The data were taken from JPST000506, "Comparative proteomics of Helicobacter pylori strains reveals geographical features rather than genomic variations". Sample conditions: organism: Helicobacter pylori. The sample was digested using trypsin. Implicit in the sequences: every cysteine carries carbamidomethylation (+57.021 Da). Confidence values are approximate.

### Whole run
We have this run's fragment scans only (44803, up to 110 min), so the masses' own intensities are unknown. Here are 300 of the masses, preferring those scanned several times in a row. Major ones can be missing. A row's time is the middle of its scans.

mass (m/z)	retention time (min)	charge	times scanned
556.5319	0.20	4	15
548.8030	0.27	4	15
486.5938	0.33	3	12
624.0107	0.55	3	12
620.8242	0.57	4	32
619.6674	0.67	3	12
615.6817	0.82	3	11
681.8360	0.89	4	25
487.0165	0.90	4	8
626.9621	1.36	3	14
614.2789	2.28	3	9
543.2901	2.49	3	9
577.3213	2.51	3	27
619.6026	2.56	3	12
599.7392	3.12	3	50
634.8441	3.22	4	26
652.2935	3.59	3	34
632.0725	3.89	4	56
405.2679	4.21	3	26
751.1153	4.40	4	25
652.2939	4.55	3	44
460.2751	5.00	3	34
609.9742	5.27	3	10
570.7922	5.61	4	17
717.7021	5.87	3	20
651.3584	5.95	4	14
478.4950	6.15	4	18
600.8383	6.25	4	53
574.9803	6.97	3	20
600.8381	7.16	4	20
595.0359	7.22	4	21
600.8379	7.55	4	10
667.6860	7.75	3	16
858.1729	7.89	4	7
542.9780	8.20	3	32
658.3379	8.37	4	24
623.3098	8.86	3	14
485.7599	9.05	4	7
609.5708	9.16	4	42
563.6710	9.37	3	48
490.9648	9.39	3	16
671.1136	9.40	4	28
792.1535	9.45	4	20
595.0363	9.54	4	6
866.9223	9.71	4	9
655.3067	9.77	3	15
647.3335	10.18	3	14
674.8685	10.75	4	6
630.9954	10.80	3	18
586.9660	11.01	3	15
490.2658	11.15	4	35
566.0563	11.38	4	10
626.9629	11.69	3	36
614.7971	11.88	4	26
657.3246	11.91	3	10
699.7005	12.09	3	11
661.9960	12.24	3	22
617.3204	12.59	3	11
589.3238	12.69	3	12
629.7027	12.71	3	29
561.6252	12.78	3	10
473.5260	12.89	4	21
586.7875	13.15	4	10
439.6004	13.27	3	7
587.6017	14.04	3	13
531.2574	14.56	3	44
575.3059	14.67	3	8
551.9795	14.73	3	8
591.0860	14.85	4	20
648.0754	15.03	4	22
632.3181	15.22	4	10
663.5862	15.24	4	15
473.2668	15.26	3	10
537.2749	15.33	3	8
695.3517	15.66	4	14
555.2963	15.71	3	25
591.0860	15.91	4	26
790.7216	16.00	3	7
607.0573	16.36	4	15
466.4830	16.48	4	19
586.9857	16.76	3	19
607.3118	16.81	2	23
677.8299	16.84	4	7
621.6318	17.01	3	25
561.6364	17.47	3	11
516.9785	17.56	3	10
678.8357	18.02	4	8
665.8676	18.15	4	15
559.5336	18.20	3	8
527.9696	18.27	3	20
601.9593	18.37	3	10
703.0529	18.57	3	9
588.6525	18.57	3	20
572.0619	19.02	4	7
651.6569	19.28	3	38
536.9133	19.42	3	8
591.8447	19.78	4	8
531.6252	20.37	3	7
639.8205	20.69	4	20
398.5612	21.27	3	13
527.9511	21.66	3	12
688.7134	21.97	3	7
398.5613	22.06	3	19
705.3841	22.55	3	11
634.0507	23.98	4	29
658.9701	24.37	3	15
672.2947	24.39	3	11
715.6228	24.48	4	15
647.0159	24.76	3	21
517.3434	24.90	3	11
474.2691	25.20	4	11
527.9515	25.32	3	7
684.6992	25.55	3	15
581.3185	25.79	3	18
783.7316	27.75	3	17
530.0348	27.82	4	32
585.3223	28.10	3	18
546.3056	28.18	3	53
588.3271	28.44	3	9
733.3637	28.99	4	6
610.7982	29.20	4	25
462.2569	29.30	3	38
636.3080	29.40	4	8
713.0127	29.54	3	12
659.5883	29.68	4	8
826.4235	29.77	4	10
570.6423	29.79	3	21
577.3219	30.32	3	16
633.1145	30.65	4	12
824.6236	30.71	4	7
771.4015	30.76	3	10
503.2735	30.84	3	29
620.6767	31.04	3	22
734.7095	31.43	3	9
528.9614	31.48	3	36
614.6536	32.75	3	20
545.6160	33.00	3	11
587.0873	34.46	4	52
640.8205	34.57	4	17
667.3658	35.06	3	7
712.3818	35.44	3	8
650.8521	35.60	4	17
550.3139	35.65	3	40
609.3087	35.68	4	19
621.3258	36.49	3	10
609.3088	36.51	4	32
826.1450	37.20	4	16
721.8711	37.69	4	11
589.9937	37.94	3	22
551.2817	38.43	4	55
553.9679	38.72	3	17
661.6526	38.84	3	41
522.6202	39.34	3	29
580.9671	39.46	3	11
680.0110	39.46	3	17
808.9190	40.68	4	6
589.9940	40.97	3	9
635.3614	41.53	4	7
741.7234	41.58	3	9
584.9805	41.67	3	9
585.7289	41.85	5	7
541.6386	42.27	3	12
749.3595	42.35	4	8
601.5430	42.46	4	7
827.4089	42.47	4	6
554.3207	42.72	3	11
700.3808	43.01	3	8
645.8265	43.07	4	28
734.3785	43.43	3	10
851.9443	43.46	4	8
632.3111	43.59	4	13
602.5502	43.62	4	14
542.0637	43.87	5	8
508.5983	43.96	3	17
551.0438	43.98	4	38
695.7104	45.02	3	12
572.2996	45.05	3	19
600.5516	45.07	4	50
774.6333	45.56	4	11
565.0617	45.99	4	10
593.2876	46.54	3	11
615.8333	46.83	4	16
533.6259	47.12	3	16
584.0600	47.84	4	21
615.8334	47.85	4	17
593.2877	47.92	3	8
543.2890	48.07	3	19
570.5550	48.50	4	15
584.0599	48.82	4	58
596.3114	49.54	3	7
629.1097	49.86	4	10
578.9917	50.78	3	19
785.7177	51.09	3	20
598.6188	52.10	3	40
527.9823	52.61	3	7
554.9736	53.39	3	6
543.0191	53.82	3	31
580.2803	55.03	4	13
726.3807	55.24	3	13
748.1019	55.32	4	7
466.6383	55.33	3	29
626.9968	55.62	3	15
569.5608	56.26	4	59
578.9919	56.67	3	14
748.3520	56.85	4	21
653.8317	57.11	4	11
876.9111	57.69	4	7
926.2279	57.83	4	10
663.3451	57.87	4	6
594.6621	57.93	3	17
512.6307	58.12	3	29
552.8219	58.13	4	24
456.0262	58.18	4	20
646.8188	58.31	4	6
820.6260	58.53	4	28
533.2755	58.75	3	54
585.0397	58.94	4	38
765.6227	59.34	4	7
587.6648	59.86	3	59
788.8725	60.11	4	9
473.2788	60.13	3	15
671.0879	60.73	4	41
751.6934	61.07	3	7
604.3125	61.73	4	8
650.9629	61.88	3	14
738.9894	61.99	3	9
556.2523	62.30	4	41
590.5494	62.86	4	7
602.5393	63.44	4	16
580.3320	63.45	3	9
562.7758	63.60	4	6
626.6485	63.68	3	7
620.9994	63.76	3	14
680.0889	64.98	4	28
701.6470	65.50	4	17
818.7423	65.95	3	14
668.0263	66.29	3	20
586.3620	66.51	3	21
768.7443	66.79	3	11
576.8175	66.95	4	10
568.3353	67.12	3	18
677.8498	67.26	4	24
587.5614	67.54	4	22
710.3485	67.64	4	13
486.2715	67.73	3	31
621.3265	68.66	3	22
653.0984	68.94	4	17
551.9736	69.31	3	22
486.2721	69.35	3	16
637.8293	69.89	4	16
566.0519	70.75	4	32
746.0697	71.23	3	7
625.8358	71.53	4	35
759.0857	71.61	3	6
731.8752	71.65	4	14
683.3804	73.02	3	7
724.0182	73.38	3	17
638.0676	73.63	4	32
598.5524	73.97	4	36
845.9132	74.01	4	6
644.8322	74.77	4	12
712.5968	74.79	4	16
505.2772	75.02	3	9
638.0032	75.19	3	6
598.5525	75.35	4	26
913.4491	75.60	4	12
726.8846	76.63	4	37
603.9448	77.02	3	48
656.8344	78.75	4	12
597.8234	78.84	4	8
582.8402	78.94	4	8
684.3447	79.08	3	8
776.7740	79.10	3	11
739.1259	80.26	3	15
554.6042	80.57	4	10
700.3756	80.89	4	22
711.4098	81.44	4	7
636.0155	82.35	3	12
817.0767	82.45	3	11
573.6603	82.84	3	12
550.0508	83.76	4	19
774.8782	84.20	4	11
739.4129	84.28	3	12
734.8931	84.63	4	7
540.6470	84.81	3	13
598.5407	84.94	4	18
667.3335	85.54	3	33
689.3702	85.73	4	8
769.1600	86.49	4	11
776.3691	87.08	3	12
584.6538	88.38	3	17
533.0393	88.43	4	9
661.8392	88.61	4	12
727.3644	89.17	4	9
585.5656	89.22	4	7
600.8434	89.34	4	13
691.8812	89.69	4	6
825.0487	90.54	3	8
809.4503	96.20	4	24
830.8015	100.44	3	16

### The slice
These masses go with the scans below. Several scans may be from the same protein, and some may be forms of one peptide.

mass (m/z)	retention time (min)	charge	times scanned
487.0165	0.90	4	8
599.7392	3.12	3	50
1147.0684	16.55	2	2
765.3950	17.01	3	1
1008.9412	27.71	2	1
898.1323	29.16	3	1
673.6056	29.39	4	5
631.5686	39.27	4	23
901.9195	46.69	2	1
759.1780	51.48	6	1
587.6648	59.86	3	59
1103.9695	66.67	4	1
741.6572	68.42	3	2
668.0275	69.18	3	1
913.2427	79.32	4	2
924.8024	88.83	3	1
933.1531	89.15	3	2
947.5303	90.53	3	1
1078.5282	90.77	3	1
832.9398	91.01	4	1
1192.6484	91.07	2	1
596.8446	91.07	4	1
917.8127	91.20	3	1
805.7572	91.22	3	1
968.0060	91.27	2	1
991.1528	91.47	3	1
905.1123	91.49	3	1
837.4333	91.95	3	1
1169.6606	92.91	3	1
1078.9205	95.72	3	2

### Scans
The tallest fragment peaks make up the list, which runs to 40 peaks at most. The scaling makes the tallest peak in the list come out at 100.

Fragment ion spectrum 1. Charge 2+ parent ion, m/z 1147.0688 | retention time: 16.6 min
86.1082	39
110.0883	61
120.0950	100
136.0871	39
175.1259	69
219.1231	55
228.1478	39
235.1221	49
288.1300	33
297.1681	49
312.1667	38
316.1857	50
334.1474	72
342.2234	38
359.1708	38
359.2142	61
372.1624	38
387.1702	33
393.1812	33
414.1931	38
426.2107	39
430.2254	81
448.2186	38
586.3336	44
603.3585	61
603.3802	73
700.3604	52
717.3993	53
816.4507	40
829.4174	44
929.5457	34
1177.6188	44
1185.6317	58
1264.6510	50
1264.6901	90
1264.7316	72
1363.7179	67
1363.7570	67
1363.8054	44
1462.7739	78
Hits:
1) LNSAEDNSVVSFTLVNPFALR (90%)
Protein: Flagellar assembly factor FliW 2 (fliW2, Q9ZJL5)
Identified fragments: [(359.1708, "int. NPF"), (586.3336, "y5-NH3"), (603.3585, "y5"), (700.3604, "y6-NH3"), (717.3993, "y6"), (816.4507, "y7"), (929.5457, "y8"), (1264.6901, "y11"), (1363.7570, "y12")]

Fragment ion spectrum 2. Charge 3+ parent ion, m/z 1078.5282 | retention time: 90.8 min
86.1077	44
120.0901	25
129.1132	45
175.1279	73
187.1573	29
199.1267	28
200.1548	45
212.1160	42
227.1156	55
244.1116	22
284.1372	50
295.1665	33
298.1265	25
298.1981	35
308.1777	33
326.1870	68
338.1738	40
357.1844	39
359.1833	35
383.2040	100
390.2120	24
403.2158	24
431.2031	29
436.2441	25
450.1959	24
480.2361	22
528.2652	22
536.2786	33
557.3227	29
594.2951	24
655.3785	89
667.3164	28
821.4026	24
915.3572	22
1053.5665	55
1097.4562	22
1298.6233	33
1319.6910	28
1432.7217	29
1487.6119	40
Hits:
1) [-17.0265]-QTIGADLPEGFQTAEFLLEHGLIDMIVHR (60%)
Protein: Acetyl-coenzyme A carboxylase carboxyl transferase subunit beta (accD, O25604), if the peptide is right
Identified fragments: [(129.1132, "immonium R"), (308.1777, "int. HGL"), (383.2040, "b4"), (655.3785, "y5"), (1053.5665, "y9"), (1319.6910, "y11"), (1432.7217, "y12")]

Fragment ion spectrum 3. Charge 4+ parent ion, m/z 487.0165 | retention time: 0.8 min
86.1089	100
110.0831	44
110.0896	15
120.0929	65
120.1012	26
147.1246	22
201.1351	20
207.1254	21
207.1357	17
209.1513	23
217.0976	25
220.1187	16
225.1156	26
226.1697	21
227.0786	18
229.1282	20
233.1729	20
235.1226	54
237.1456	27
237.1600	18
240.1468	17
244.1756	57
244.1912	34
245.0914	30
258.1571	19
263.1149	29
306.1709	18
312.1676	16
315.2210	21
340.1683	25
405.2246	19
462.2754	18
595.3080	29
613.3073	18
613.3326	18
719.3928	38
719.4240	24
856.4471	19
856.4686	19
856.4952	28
Hits:
1) KDLGSLDFIVHSVAFAPK as its M+1 isotope (55%)
Protein: Enoyl-[acyl-carrier-protein] reductase [NADH] FabI (fabI, O24990), if the peptide is right
Identified fragments: [(462.2754, "y4"), (613.3326, "b11++"), (719.4240, "y7"), (856.4686, "y8")]

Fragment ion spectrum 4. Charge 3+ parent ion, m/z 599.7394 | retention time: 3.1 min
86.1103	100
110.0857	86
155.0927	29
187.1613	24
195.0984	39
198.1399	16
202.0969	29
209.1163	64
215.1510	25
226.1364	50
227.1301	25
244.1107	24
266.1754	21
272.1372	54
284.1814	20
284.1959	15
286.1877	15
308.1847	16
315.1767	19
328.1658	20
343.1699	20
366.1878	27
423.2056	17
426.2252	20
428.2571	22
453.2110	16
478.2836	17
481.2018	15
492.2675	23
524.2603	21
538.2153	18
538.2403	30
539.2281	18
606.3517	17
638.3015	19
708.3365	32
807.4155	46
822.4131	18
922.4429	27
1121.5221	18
Hits: no confident match

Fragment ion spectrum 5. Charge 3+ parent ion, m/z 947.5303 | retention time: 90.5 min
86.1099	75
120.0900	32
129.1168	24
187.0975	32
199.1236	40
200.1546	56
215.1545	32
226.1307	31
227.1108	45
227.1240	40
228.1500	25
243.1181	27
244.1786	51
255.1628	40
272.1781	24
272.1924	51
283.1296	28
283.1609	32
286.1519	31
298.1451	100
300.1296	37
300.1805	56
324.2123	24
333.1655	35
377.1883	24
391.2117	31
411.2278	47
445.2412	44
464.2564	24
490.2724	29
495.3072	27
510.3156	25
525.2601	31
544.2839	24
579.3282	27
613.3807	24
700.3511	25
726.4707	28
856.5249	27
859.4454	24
Hits:
1) WLLNQGFLPEAIVNYLITIGNKVPK (60%)
Protein: Glutamate--tRNA ligase (gltX, A0A7K1P351), if the peptide is right
Identified fragments: [(272.1781, "a2"), (300.1805, "b2"), (856.5249, "y8"), (859.4454, "b7")]

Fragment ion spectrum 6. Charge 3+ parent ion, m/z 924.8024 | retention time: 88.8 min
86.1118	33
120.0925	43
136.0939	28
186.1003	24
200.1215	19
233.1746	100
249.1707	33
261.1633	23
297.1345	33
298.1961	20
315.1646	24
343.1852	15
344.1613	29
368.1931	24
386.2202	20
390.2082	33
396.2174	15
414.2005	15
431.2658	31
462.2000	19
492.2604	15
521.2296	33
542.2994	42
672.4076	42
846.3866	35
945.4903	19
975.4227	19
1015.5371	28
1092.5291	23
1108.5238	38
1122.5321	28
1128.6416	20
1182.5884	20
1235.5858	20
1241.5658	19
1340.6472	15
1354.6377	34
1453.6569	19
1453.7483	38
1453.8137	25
Hits:
1) LFEFGEQLRDFVYIEDVIQANVK (90%)
Protein: ADP-glyceromanno-heptose 6-epimerase (rfaD, A0AAE7PIW7)
Identified fragments: [(233.1746, "a2"), (261.1633, "b2"), (390.2082, "b3"), (431.2658, "y4"), (462.2000, "int. FGEQ"), (521.2296, "int. YIED"), (542.2994, "y5-NH3"), (672.4076, "y6"), (1015.5371, "y9"), (1128.6416, "y10"), (1235.5858, "b10")]

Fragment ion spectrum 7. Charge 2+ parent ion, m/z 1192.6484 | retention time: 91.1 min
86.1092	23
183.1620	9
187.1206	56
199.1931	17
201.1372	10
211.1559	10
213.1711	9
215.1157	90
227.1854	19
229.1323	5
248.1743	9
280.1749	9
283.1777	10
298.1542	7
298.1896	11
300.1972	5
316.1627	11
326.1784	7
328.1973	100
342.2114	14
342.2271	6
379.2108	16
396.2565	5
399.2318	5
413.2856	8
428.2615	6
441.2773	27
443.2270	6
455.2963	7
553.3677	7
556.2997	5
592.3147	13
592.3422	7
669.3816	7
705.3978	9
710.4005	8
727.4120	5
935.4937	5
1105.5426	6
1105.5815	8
Hits:
1) DVLLLDVTPLSLGIETLGGVMTK (90%)
Protein: Chaperone protein DnaK (dnaK, P55994)
Identified fragments: [(300.1972, "a3"), (328.1973, "b3"), (379.2108, "y3"), (399.2318, "int. TPLS"), (441.2773, "b4"), (455.2963, "int. LLLD"), (592.3147, "y6"), (669.3816, "b6"), (705.3978, "y7"), (935.4937, "y9"), (1105.5815, "y11")]

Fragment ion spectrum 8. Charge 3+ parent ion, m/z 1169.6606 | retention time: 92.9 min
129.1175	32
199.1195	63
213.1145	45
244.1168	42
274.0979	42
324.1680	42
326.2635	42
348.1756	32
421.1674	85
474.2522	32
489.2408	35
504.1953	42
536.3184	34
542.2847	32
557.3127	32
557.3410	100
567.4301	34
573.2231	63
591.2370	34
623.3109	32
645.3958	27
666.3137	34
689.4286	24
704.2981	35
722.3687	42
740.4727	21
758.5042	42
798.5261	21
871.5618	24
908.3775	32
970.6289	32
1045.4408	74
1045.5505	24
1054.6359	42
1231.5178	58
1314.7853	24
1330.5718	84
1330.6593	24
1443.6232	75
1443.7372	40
Hits:
1) [+42.0106]-MGGFTSVWHWVIVLLVIVLLFGAKKIPELAK (90%)
Protein: Sec-independent protein translocase protein TatA (tatA, A0A1Q9JBH0)
Identified fragments: [(557.3410, "y5"), (704.2981, "b7-H2O"), (722.3687, "b12++"), (798.5261, "y7"), (908.3775, "b8"), (1045.4408, "b9"), (1054.6359, "y10"), (1231.5178, "b10"), (1314.7853, "y12"), (1330.5718, "b11"), (1443.7372, "b12")]

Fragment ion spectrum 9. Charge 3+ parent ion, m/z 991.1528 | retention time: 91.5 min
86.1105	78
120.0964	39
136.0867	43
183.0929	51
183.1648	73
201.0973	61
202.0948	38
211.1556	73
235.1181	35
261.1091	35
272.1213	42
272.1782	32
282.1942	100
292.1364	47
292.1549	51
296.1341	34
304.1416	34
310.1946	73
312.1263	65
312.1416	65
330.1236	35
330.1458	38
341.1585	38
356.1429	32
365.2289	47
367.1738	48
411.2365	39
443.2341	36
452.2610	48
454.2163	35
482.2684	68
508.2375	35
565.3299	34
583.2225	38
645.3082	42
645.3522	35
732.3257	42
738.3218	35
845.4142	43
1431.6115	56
Hits:
1) EAEMSAILPLATSIIFNSFYQYATYK (90%)
Protein: Carboxynorspermidine/carboxyspermidine decarboxylase (HPKE_02160, A0A7G1HPW1)
Identified fragments: [(312.1263, "b3-H2O"), (330.1236, "b3"), (411.2365, "y3"), (482.2684, "y4"), (645.3082, "y5"), (732.3257, "b7"), (845.4142, "b8"), (1431.6115, "y11")]

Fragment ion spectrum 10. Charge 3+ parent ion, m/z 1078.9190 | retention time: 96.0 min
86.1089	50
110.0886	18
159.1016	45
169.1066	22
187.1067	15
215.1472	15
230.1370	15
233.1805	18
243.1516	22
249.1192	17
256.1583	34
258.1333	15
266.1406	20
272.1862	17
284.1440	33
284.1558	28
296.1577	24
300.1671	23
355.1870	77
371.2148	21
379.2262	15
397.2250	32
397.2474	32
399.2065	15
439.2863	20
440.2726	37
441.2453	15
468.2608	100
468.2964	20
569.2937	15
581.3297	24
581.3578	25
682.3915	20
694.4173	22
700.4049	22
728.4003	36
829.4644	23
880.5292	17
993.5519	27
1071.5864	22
Hits:
1) FTPWLAIIEGILTAWIPAWLLFIQHWV (60%)
Protein: Acid-activated urea channel (ureI, Q09068), if the peptide is right
Identified fragments: [(249.1192, "b2"), (569.2937, "y4"), (682.3915, "y5"), (829.4644, "b7"), (1071.5864, "b9")]

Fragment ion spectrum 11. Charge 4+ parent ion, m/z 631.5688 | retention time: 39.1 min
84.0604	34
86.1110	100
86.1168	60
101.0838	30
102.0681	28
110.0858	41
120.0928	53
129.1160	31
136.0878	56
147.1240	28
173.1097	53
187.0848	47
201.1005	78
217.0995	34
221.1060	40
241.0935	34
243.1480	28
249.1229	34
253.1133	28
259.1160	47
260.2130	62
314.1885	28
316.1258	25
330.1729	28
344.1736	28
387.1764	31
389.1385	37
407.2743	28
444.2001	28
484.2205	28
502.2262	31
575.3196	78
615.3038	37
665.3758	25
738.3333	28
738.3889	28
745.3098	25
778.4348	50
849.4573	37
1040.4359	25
Hits:
1) AELSSQQFQGEVQELAIEEFLK (60%)
Protein: a variant or close relative of DUF2130 domain-containing protein (HG562_05560, A0AAE7TRG5), if the peptide is right
Identified fragments: [(407.2743, "y3"), (665.3758, "y5"), (778.4348, "y6"), (849.4573, "y7")]

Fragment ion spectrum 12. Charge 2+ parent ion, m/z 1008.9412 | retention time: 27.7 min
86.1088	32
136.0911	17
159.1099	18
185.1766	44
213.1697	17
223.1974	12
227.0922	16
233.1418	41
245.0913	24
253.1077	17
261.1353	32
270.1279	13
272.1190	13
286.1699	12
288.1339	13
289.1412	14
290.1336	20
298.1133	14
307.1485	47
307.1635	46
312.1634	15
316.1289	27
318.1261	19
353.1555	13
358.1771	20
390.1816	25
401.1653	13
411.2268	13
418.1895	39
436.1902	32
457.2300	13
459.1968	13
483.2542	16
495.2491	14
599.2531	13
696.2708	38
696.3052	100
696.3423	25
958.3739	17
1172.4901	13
Hits:
1) VLEDAMWTLFDPYECK (90%)
Protein: Ribonucleoside-diphosphate reductase subunit alpha (nrdA, Q9ZLF9)
Identified fragments: [(307.1485, "y2"), (418.1895, "y3-H2O"), (436.1902, "y3"), (457.2300, "b4"), (599.2531, "y4"), (696.3052, "y5"), (958.3739, "y7")]

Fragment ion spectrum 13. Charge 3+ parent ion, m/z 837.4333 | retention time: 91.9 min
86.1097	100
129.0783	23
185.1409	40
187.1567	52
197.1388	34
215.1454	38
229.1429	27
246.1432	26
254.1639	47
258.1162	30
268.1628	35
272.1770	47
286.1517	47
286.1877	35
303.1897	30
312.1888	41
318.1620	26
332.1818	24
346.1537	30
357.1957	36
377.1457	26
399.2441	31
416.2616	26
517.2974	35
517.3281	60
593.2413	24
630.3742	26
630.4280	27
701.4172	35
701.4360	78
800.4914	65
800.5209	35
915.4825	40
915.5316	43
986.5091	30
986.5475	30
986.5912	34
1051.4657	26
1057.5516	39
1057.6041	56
Hits:
1) LTLDTFCSMLGTLAADVALTLGAR (90%)
Protein: Glucokinase (glk, O25731)
Identified fragments: [(215.1454, "b2"), (286.1517, "y3-NH3"), (399.2441, "y4-NH3"), (416.2616, "y4"), (517.2974, "y5"), (630.3742, "y6"), (701.4360, "y7"), (800.4914, "y8"), (915.5316, "y9"), (986.5475, "y10"), (1051.4657, "b9-H2O"), (1057.6041, "y11")]

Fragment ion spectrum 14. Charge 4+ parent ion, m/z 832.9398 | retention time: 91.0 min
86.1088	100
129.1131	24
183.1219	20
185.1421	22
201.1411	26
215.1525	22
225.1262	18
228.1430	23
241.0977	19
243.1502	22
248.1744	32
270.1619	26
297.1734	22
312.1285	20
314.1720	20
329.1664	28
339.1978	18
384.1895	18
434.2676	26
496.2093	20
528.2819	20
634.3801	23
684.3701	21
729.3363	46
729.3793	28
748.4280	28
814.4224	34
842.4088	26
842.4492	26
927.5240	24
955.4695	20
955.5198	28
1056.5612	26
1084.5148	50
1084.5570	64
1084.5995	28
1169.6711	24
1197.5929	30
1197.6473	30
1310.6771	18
Hits:
1) ERLESNLLELLQEALASLNDSELNSLSVTK (90%)
Protein: Ribosome-binding factor A (rbfA, O25688)
Identified fragments: [(129.1131, "immonium R"), (314.1720, "int. EAL"), (434.2676, "y4"), (528.2819, "b4"), (634.3801, "y6"), (729.3363, "b6"), (748.4280, "y7"), (842.4492, "b7"), (927.5240, "a8"), (955.5198, "b8"), (1056.5612, "a9"), (1084.5570, "b9"), (1169.6711, "a10"), (1197.6473, "b10")]

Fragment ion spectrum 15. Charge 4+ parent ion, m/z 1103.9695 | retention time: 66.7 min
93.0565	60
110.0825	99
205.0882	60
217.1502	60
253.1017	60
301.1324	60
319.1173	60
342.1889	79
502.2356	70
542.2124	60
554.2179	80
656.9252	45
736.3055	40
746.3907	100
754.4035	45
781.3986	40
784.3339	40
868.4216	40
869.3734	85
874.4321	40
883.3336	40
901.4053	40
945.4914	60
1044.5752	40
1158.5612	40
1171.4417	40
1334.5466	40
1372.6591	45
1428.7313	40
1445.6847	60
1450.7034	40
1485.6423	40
Hits:
1) MGNANMIDSM[+15.9949]VHDGLWDAFNDYHM[+15.9949]GITADNVAQAYHISR (10%)
2) MGNANM[+15.9949]IDSMVHDGLWDAFNDYHM[+15.9949]GITADNVAQAYHISR (10%)
3) M[+15.9949]GNANMIDSMVHDGLWDAFNDYHM[+15.9949]GITADNVAQAYHISR (10%)
4) MGNANM[+15.9949]IDSM[+15.9949]VHDGLWDAFNDYHMGITADNVAQAYHISR (10%)
Positional isomers that this scan does not fully resolve.
Protein: a variant or close relative of Acetyl-CoA acetyltransferase (thlA, A0AAD1DAX2), if the peptide is right
Identified fragments, assuming the first: [(736.3055, "b14-H2O++"), (746.3907, "y6"), (874.4321, "y7"), (945.4914, "y8"), (1044.5752, "y9"), (1158.5612, "y10"), (1428.7313, "y13-NH3"), (1445.6847, "y13")]

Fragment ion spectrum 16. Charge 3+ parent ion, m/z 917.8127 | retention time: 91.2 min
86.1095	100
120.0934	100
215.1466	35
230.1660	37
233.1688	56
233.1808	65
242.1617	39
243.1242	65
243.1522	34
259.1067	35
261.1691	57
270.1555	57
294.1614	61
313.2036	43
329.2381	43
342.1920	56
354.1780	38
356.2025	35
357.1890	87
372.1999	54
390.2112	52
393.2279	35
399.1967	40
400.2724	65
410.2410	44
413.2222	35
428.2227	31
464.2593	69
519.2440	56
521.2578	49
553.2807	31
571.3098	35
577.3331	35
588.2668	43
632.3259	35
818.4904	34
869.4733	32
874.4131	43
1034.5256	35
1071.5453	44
Hits:
1) FLEELNQVVSSISAVTTDLQLAVM[+15.9949]K (90%)
Protein: Sensor histidine kinase CheAY (cheAY, O25153)
Identified fragments: [(233.1688, "a2"), (243.1522, "b2-H2O"), (261.1691, "b2"), (294.1614, "y2"), (372.1999, "b3-H2O"), (390.2112, "b3"), (393.2279, "y3"), (464.2593, "y4"), (519.2440, "b4"), (577.3331, "y5"), (632.3259, "b5"), (818.4904, "y7"), (874.4131, "b7"), (1034.5256, "y9")]

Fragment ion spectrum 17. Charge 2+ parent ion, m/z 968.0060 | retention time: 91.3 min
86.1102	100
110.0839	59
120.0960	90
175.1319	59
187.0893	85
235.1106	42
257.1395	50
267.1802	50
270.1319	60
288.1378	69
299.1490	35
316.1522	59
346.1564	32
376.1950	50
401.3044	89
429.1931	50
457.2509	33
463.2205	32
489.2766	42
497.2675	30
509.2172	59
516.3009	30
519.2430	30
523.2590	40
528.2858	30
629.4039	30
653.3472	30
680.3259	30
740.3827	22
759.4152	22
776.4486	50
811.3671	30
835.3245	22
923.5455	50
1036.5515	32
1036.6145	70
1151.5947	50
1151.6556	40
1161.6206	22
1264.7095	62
Hits:
1) EWVQQLDLFFIDLIR (99%)
Protein: Integral membrane protein (BCM300_00895, A0A238GVR0)
Identified fragments: [(288.1378, "a2"), (516.3009, "y4"), (523.2590, "int. DLFF"), (629.4039, "y5"), (759.4152, "y6-NH3"), (776.4486, "y6"), (923.5455, "y7"), (1036.6145, "y8"), (1151.6556, "y9"), (1264.7095, "y10")]

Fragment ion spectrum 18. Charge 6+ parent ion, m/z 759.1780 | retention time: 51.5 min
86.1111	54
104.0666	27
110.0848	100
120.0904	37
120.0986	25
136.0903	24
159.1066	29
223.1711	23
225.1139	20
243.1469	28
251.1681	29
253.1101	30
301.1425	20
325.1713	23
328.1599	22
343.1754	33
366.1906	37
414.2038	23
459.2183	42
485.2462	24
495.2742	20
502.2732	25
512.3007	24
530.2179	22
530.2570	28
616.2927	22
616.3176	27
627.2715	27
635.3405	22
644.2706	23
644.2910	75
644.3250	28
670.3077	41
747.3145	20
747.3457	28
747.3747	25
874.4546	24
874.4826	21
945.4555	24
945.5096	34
Hits:
1) RMGNANMIDSMIHDGLWDAFNNYHMGITADNVAQAYHISR (60%)
Protein: a variant or close relative of Acetyl-CoA acetyltransferase (thlA, A0AAD1DAX2), if the peptide is right
Identified fragments: [(459.2183, "b4"), (495.2742, "y4-NH3"), (512.3007, "y4"), (530.2570, "b5"), (627.2715, "b6-NH3"), (644.2910, "b6"), (874.4546, "y7"), (945.5096, "y8")]

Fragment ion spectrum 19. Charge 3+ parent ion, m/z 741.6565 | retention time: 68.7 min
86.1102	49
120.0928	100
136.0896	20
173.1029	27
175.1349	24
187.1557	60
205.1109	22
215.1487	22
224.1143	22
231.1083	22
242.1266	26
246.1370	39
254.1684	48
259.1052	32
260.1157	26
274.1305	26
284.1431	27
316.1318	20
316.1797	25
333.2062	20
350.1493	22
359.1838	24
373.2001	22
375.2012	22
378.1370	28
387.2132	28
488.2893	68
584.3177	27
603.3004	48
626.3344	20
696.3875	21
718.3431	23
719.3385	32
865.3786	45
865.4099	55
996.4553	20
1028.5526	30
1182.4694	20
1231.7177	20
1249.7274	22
Hits:
1) ATEEIYEGFADMFDDLAER as its M+1 isotope (70%)
2) TEEIYEEFADMFDDLAER (20%)
The evidence is split between these peptides.
Protein: a variant or close relative of DNA protection during starvation protein (dps, P43313), if the peptide is right
Identified fragments, assuming the first: [(375.2012, "y3"), (378.1370, "int. FDD"), (488.2893, "y4"), (718.3431, "y6"), (719.3385, "y6 isotope"), (865.4099, "y7"), (996.4553, "y8")]

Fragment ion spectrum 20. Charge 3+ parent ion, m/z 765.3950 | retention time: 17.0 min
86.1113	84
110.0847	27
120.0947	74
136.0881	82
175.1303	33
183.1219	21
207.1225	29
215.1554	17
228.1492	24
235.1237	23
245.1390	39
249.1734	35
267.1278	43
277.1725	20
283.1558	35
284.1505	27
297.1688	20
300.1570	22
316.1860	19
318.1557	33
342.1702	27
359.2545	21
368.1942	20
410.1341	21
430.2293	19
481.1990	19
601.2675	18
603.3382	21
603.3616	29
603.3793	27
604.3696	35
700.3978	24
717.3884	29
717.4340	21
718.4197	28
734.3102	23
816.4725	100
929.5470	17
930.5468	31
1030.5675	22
Hits:
1) LNSAEDDSVVSFTLVNPFALR (80%)
Identified fragments: [(136.0881, "y2-NH3++"), (245.1390, "y4-NH3++"), (359.2545, "y3"), (368.1942, "b4-H2O"), (603.3616, "y5"), (700.3978, "y6-NH3"), (717.3884, "y6"), (816.4725, "y7"), (929.5470, "y8"), (1030.5675, "y9")]

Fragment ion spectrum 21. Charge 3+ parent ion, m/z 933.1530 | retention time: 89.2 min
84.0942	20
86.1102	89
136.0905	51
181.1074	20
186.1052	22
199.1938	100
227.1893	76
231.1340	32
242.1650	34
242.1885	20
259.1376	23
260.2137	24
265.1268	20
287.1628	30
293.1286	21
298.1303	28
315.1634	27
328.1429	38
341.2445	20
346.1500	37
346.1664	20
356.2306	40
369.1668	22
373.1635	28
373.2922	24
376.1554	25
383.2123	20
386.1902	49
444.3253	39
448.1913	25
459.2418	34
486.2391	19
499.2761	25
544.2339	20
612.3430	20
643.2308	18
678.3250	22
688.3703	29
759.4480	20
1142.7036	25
Hits:
1) LLEFNADTPTM[+15.9949]LYETAVIQWALLK as its M+1 isotope (45%)
2) LLEFNADTPTM[+15.9949]LYETAVIQ[+0.9840]WALLK (10%)
3) LLEFN[+0.9840]ADTPTM[+15.9949]LYETAVIQWALLK (5%)
The extra dalton could be deamidation or an isotope peak.
Protein: Acid--amine ligase YgiC (ygiC, A0AAD1G4H9), if the peptide is right
Identified fragments, assuming the first: [(242.1885, "y2-H2O"), (356.2306, "b3"), (373.2922, "y3"), (444.3253, "y4"), (688.3703, "b6"), (1142.7036, "y10")]

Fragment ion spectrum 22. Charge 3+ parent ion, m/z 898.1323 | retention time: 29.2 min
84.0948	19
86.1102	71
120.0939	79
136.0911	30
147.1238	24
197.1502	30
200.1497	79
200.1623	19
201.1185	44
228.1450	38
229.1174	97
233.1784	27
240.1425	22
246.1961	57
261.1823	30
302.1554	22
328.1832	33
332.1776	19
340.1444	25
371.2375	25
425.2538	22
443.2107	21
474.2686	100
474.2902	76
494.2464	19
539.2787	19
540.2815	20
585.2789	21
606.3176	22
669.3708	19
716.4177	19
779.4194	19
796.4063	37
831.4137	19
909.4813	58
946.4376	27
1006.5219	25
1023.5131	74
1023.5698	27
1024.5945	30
Hits:
1) NIEKPVLDNIFLYSVDDLEPMVK as its M+1 isotope (80%)
Protein: Glutamyl-tRNA reductase (hemA, A0AAW9KNG6), if the peptide is right
Identified fragments: [(229.1174, "y4-NH3++"), (302.1554, "y5++"), (328.1832, "int. VLD"), (332.1776, "b6-H2O++"), (340.1444, "b3-NH3"), (443.2107, "int. VDDL"), (474.2686, "y4"), (539.2787, "int. PVLDN"), (540.2815, "int. PVLDN isotope"), (585.2789, "y5-H2O"), (831.4137, "y7"), (909.4813, "b8"), (946.4376, "y8"), (1006.5219, "b9-NH3"), (1023.5131, "b9")]

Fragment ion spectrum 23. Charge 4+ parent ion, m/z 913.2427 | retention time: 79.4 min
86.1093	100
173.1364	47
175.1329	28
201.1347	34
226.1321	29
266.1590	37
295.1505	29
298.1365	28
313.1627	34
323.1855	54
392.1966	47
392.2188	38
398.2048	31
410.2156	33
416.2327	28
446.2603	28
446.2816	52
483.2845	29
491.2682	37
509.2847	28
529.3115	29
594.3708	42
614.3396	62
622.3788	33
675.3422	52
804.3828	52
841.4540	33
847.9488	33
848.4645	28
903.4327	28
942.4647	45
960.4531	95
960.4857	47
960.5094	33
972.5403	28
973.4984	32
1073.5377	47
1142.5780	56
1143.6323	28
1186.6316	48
Hits:
1) SIQSLKPSMVALITGLSEVPPAGSVLIGVENDSIAR as its M+1 isotope (80%)
Protein: a variant or close relative of Translation initiation factor IF-2 (infB, P55972), if the peptide is right
Identified fragments: [(398.2048, "b4-H2O"), (446.2816, "y4"), (529.3115, "b5"), (675.3422, "y6"), (804.3828, "y7"), (841.4540, "b8"), (847.9488, "y17++"), (848.4645, "y17++ isotope"), (903.4327, "y8"), (942.4647, "y9-H2O"), (960.4857, "y9"), (972.5403, "b9"), (1073.5377, "y10"), (1186.6316, "y11")]

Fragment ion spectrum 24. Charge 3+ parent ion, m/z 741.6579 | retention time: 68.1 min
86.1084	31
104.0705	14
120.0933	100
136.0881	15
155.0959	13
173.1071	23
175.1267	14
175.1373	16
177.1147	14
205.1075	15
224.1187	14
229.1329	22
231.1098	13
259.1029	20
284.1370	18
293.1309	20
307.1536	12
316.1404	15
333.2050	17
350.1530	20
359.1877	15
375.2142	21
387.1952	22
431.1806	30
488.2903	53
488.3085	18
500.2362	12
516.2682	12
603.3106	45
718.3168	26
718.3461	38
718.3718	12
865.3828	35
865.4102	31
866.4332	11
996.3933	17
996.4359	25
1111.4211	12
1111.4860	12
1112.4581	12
Hits:
1) ATEEIYEGFADMFDDLAER as its M+1 isotope (90%)
Protein: a variant or close relative of DNA protection during starvation protein (dps, P43313)
Identified fragments: [(175.1267, "y1"), (284.1370, "b3-H2O"), (375.2142, "y3"), (431.1806, "b4"), (488.2903, "y4"), (603.3106, "y5"), (718.3461, "y6"), (865.4102, "y7"), (996.4359, "y8"), (1111.4860, "b10")]

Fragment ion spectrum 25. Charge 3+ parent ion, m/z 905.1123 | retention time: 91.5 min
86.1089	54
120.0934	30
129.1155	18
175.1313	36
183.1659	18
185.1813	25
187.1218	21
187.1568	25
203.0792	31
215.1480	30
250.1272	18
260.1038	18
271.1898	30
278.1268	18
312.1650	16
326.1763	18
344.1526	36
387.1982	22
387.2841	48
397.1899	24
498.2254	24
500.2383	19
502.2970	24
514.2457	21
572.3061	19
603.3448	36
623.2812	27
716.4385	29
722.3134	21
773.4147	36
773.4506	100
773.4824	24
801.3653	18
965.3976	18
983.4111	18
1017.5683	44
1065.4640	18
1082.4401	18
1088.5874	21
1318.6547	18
Hits:
1) SDGTPTYNFVVTIDDALMGITDVIR (90%)
Protein: Glutamate--tRNA ligase (gltX, A0AAE7TSF7)
Identified fragments: [(129.1155, "immonium R"), (387.2841, "y3"), (502.2970, "y4"), (603.3448, "y5"), (623.2812, "int. PTYNF"), (716.4385, "y6"), (722.3134, "b7"), (773.4506, "y7"), (965.3976, "b9-H2O"), (983.4111, "b9"), (1017.5683, "y9"), (1065.4640, "b10-NH3"), (1082.4401, "b10"), (1088.5874, "y10"), (1318.6547, "y12")]

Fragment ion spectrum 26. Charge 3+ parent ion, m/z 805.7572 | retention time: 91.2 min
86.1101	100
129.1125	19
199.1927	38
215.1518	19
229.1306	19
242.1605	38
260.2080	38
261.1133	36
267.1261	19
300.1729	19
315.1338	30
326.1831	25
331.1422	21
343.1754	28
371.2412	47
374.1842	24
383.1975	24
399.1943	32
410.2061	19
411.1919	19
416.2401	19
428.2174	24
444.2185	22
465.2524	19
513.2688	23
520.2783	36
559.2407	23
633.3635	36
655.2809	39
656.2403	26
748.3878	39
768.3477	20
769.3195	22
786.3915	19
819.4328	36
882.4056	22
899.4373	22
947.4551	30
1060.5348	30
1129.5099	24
Hits:
1) TGDGIDNLLETILIQADIMELK (99%)
Protein: a variant or close relative of Translation initiation factor IF-2 (infB, P55972)
Identified fragments: [(315.1338, "int. QAD"), (371.2412, "y3-H2O"), (410.2061, "y7++"), (428.2174, "int. IQAD"), (444.2185, "b5"), (465.2524, "y8-H2O++"), (520.2783, "y4"), (559.2407, "b6"), (633.3635, "y5"), (655.2809, "b7-H2O"), (656.2403, "b7-NH3"), (748.3878, "y6"), (768.3477, "b8-H2O"), (769.3195, "b8-NH3"), (786.3915, "b8"), (819.4328, "y7"), (882.4056, "b9-NH3"), (899.4373, "b9"), (947.4551, "y8"), (1060.5348, "y9"), (1129.5099, "b11")]

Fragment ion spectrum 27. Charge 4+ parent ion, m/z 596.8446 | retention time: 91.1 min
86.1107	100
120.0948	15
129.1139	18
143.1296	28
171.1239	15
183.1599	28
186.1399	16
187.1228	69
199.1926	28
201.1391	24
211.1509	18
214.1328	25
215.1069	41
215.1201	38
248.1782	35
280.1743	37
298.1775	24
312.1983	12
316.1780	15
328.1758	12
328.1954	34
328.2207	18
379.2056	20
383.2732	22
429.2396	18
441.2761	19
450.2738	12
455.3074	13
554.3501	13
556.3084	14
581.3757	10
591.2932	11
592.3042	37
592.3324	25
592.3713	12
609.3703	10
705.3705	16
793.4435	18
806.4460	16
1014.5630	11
Same neutral mass as scan 7, in a different charge state and at about the same time. Shared peaks include that scan's b3, b4, y3 and y6.
Hits:
1) DVLLLDVTPLSLGIETLGGVMTK (90%)
Protein: Chaperone protein DnaK (dnaK, P55994)
Identified fragments: [(215.1069, "b2"), (298.1775, "int. VTP"), (312.1983, "int. TPL"), (328.1954, "b3"), (379.2056, "y3"), (429.2396, "int. LDVT"), (441.2761, "b4"), (554.3501, "b5"), (581.3757, "int. PLSLGI"), (592.3042, "y6"), (592.3324, "prec-H2O++++"), (705.3705, "y7"), (806.4460, "y8")]

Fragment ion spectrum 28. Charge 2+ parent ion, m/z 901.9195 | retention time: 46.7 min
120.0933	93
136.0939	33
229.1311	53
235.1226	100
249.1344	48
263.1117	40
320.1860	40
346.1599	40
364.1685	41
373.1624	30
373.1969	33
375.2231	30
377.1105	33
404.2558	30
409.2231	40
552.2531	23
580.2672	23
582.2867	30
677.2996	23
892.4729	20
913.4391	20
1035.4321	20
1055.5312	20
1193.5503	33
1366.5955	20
Hits: no peptide assigned

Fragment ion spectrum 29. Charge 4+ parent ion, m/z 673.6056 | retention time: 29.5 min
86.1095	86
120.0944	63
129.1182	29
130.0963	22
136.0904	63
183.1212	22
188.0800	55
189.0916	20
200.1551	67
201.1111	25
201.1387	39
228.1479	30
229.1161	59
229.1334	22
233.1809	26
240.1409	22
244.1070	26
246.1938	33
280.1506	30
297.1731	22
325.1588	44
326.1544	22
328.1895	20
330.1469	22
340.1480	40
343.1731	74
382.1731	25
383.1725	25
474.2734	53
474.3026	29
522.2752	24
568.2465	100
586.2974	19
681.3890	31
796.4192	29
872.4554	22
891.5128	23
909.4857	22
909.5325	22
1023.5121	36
Hits:
1) NIEKPVLDNIFLYSVDDLEPMVK (60%)
Protein: Glutamyl-tRNA reductase (hemA, A0AAW9KNG6), if the peptide is right
Identified fragments: [(229.1334, "y4-NH3++"), (340.1480, "b3-NH3"), (474.2734, "y4"), (586.2974, "y5-NH3"), (681.3890, "b6"), (891.5128, "b8-H2O"), (909.4857, "b8"), (1023.5121, "b9")]

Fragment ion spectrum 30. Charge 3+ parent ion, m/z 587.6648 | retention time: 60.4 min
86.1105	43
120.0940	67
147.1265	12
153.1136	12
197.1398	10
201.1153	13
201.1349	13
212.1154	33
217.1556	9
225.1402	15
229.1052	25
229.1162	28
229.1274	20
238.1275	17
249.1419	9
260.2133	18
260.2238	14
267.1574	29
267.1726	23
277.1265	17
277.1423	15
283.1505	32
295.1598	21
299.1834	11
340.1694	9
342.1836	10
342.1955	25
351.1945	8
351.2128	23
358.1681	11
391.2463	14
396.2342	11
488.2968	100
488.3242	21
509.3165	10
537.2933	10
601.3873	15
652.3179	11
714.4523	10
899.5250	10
Hits:
1) FFELDIPNALIPMIK (90%)
Protein: Acid--amine ligase YgiC (ygiC, A0AAD1G4H9)
Identified fragments: [(267.1574, "a2"), (277.1265, "b2-H2O"), (283.1505, "int. PNA"), (295.1598, "b2"), (342.1955, "int. IPM"), (358.1681, "int. ELD"), (391.2463, "y3"), (396.2342, "int. IPNA"), (488.2968, "y4"), (509.3165, "int. PNALI"), (537.2933, "b4"), (601.3873, "y5"), (652.3179, "b5"), (714.4523, "y6"), (899.5250, "y8")]

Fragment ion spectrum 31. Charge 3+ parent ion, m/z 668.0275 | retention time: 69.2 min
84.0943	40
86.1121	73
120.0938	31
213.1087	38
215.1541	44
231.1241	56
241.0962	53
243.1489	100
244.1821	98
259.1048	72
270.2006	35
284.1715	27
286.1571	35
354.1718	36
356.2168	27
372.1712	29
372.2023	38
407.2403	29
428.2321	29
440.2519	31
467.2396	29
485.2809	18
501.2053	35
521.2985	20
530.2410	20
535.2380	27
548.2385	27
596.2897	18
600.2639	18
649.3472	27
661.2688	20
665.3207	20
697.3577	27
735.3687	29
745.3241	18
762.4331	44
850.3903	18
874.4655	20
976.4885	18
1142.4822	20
Hits: none found

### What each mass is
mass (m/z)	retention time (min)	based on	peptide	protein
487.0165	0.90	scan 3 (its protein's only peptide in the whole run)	KDLGSLDFIVHSVAFAPK as its M+1 isotope (uncertain)	fabI, if the peptide is right (rests on one peptide)
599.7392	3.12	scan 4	not assigned	-
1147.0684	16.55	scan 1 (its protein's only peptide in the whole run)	LNSAEDNSVVSFTLVNPFALR	fliW2 (rests on one peptide)
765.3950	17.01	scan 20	LNSAEDDSVVSFTLVNPFALR (uncertain)	-
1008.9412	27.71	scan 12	VLEDAMWTLFDPYECK	nrdA
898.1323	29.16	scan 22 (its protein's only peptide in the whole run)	NIEKPVLDNIFLYSVDDLEPMVK as its M+1 isotope (uncertain)	hemA, if the peptide is right (rests on one peptide)
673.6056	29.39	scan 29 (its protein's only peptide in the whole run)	NIEKPVLDNIFLYSVDDLEPMVK (uncertain)	hemA, if the peptide is right (rests on one peptide)
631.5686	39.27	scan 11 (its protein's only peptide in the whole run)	AELSSQQFQGEVQELAIEEFLK (uncertain)	a variant or close relative of DUF2130 domain-containing protein (A0AAE7TRG5), if the peptide is right (rests on one peptide)
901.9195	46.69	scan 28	not assigned	-
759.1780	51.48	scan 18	RMGNANMIDSMIHDGLWDAFNNYHMGITADNVAQAYHISR (uncertain)	a variant or close relative of thlA, if the peptide is right
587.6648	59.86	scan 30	FFELDIPNALIPMIK	ygiC
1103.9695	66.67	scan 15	MGNANMIDSM[+15.9949]VHDGLWDAFNDYHM[+15.9949]GITADNVAQAYHISR (only a guess)	a variant or close relative of thlA, if the peptide is right
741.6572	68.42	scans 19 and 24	ATEEIYEGFADMFDDLAER as its M+1 isotope	a variant or close relative of dps
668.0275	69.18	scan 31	not assigned	-
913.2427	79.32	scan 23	SIQSLKPSMVALITGLSEVPPAGSVLIGVENDSIAR as its M+1 isotope (uncertain)	a variant or close relative of infB, if the peptide is right
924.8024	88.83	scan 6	LFEFGEQLRDFVYIEDVIQANVK	rfaD
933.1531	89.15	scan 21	LLEFNADTPTM[+15.9949]LYETAVIQWALLK as its M+1 isotope (only a guess)	ygiC, if the peptide is right
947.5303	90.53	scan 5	WLLNQGFLPEAIVNYLITIGNKVPK (uncertain)	gltX, if the peptide is right
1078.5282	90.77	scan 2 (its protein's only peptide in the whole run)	[-17.0265]-QTIGADLPEGFQTAEFLLEHGLIDMIVHR (uncertain)	accD, if the peptide is right (rests on one peptide)
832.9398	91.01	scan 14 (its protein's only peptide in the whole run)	ERLESNLLELLQEALASLNDSELNSLSVTK	rbfA (rests on one peptide)
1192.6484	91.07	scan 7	DVLLLDVTPLSLGIETLGGVMTK	dnaK
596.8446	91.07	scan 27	DVLLLDVTPLSLGIETLGGVMTK	dnaK
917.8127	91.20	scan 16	FLEELNQVVSSISAVTTDLQLAVM[+15.9949]K	cheAY
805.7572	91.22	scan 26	TGDGIDNLLETILIQADIMELK	a variant or close relative of infB
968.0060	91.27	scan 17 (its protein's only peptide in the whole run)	EWVQQLDLFFIDLIR	Integral membrane protein (A0A238GVR0) (rests on one peptide)
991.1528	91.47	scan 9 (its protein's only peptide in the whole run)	EAEMSAILPLATSIIFNSFYQYATYK	Carboxynorspermidine/carboxyspermidine decarboxylase (A0A7G1HPW1) (rests on one peptide)
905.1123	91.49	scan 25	SDGTPTYNFVVTIDDALMGITDVIR	gltX
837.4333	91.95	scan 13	LTLDTFCSMLGTLAADVALTLGAR	glk
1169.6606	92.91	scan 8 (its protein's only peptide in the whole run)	[+42.0106]-MGGFTSVWHWVIVLLVIVLLFGAKKIPELAK	tatA (rests on one peptide)
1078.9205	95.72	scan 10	FTPWLAIIEGILTAWIPAWLLFIQHWV (uncertain)	ureI, if the peptide is right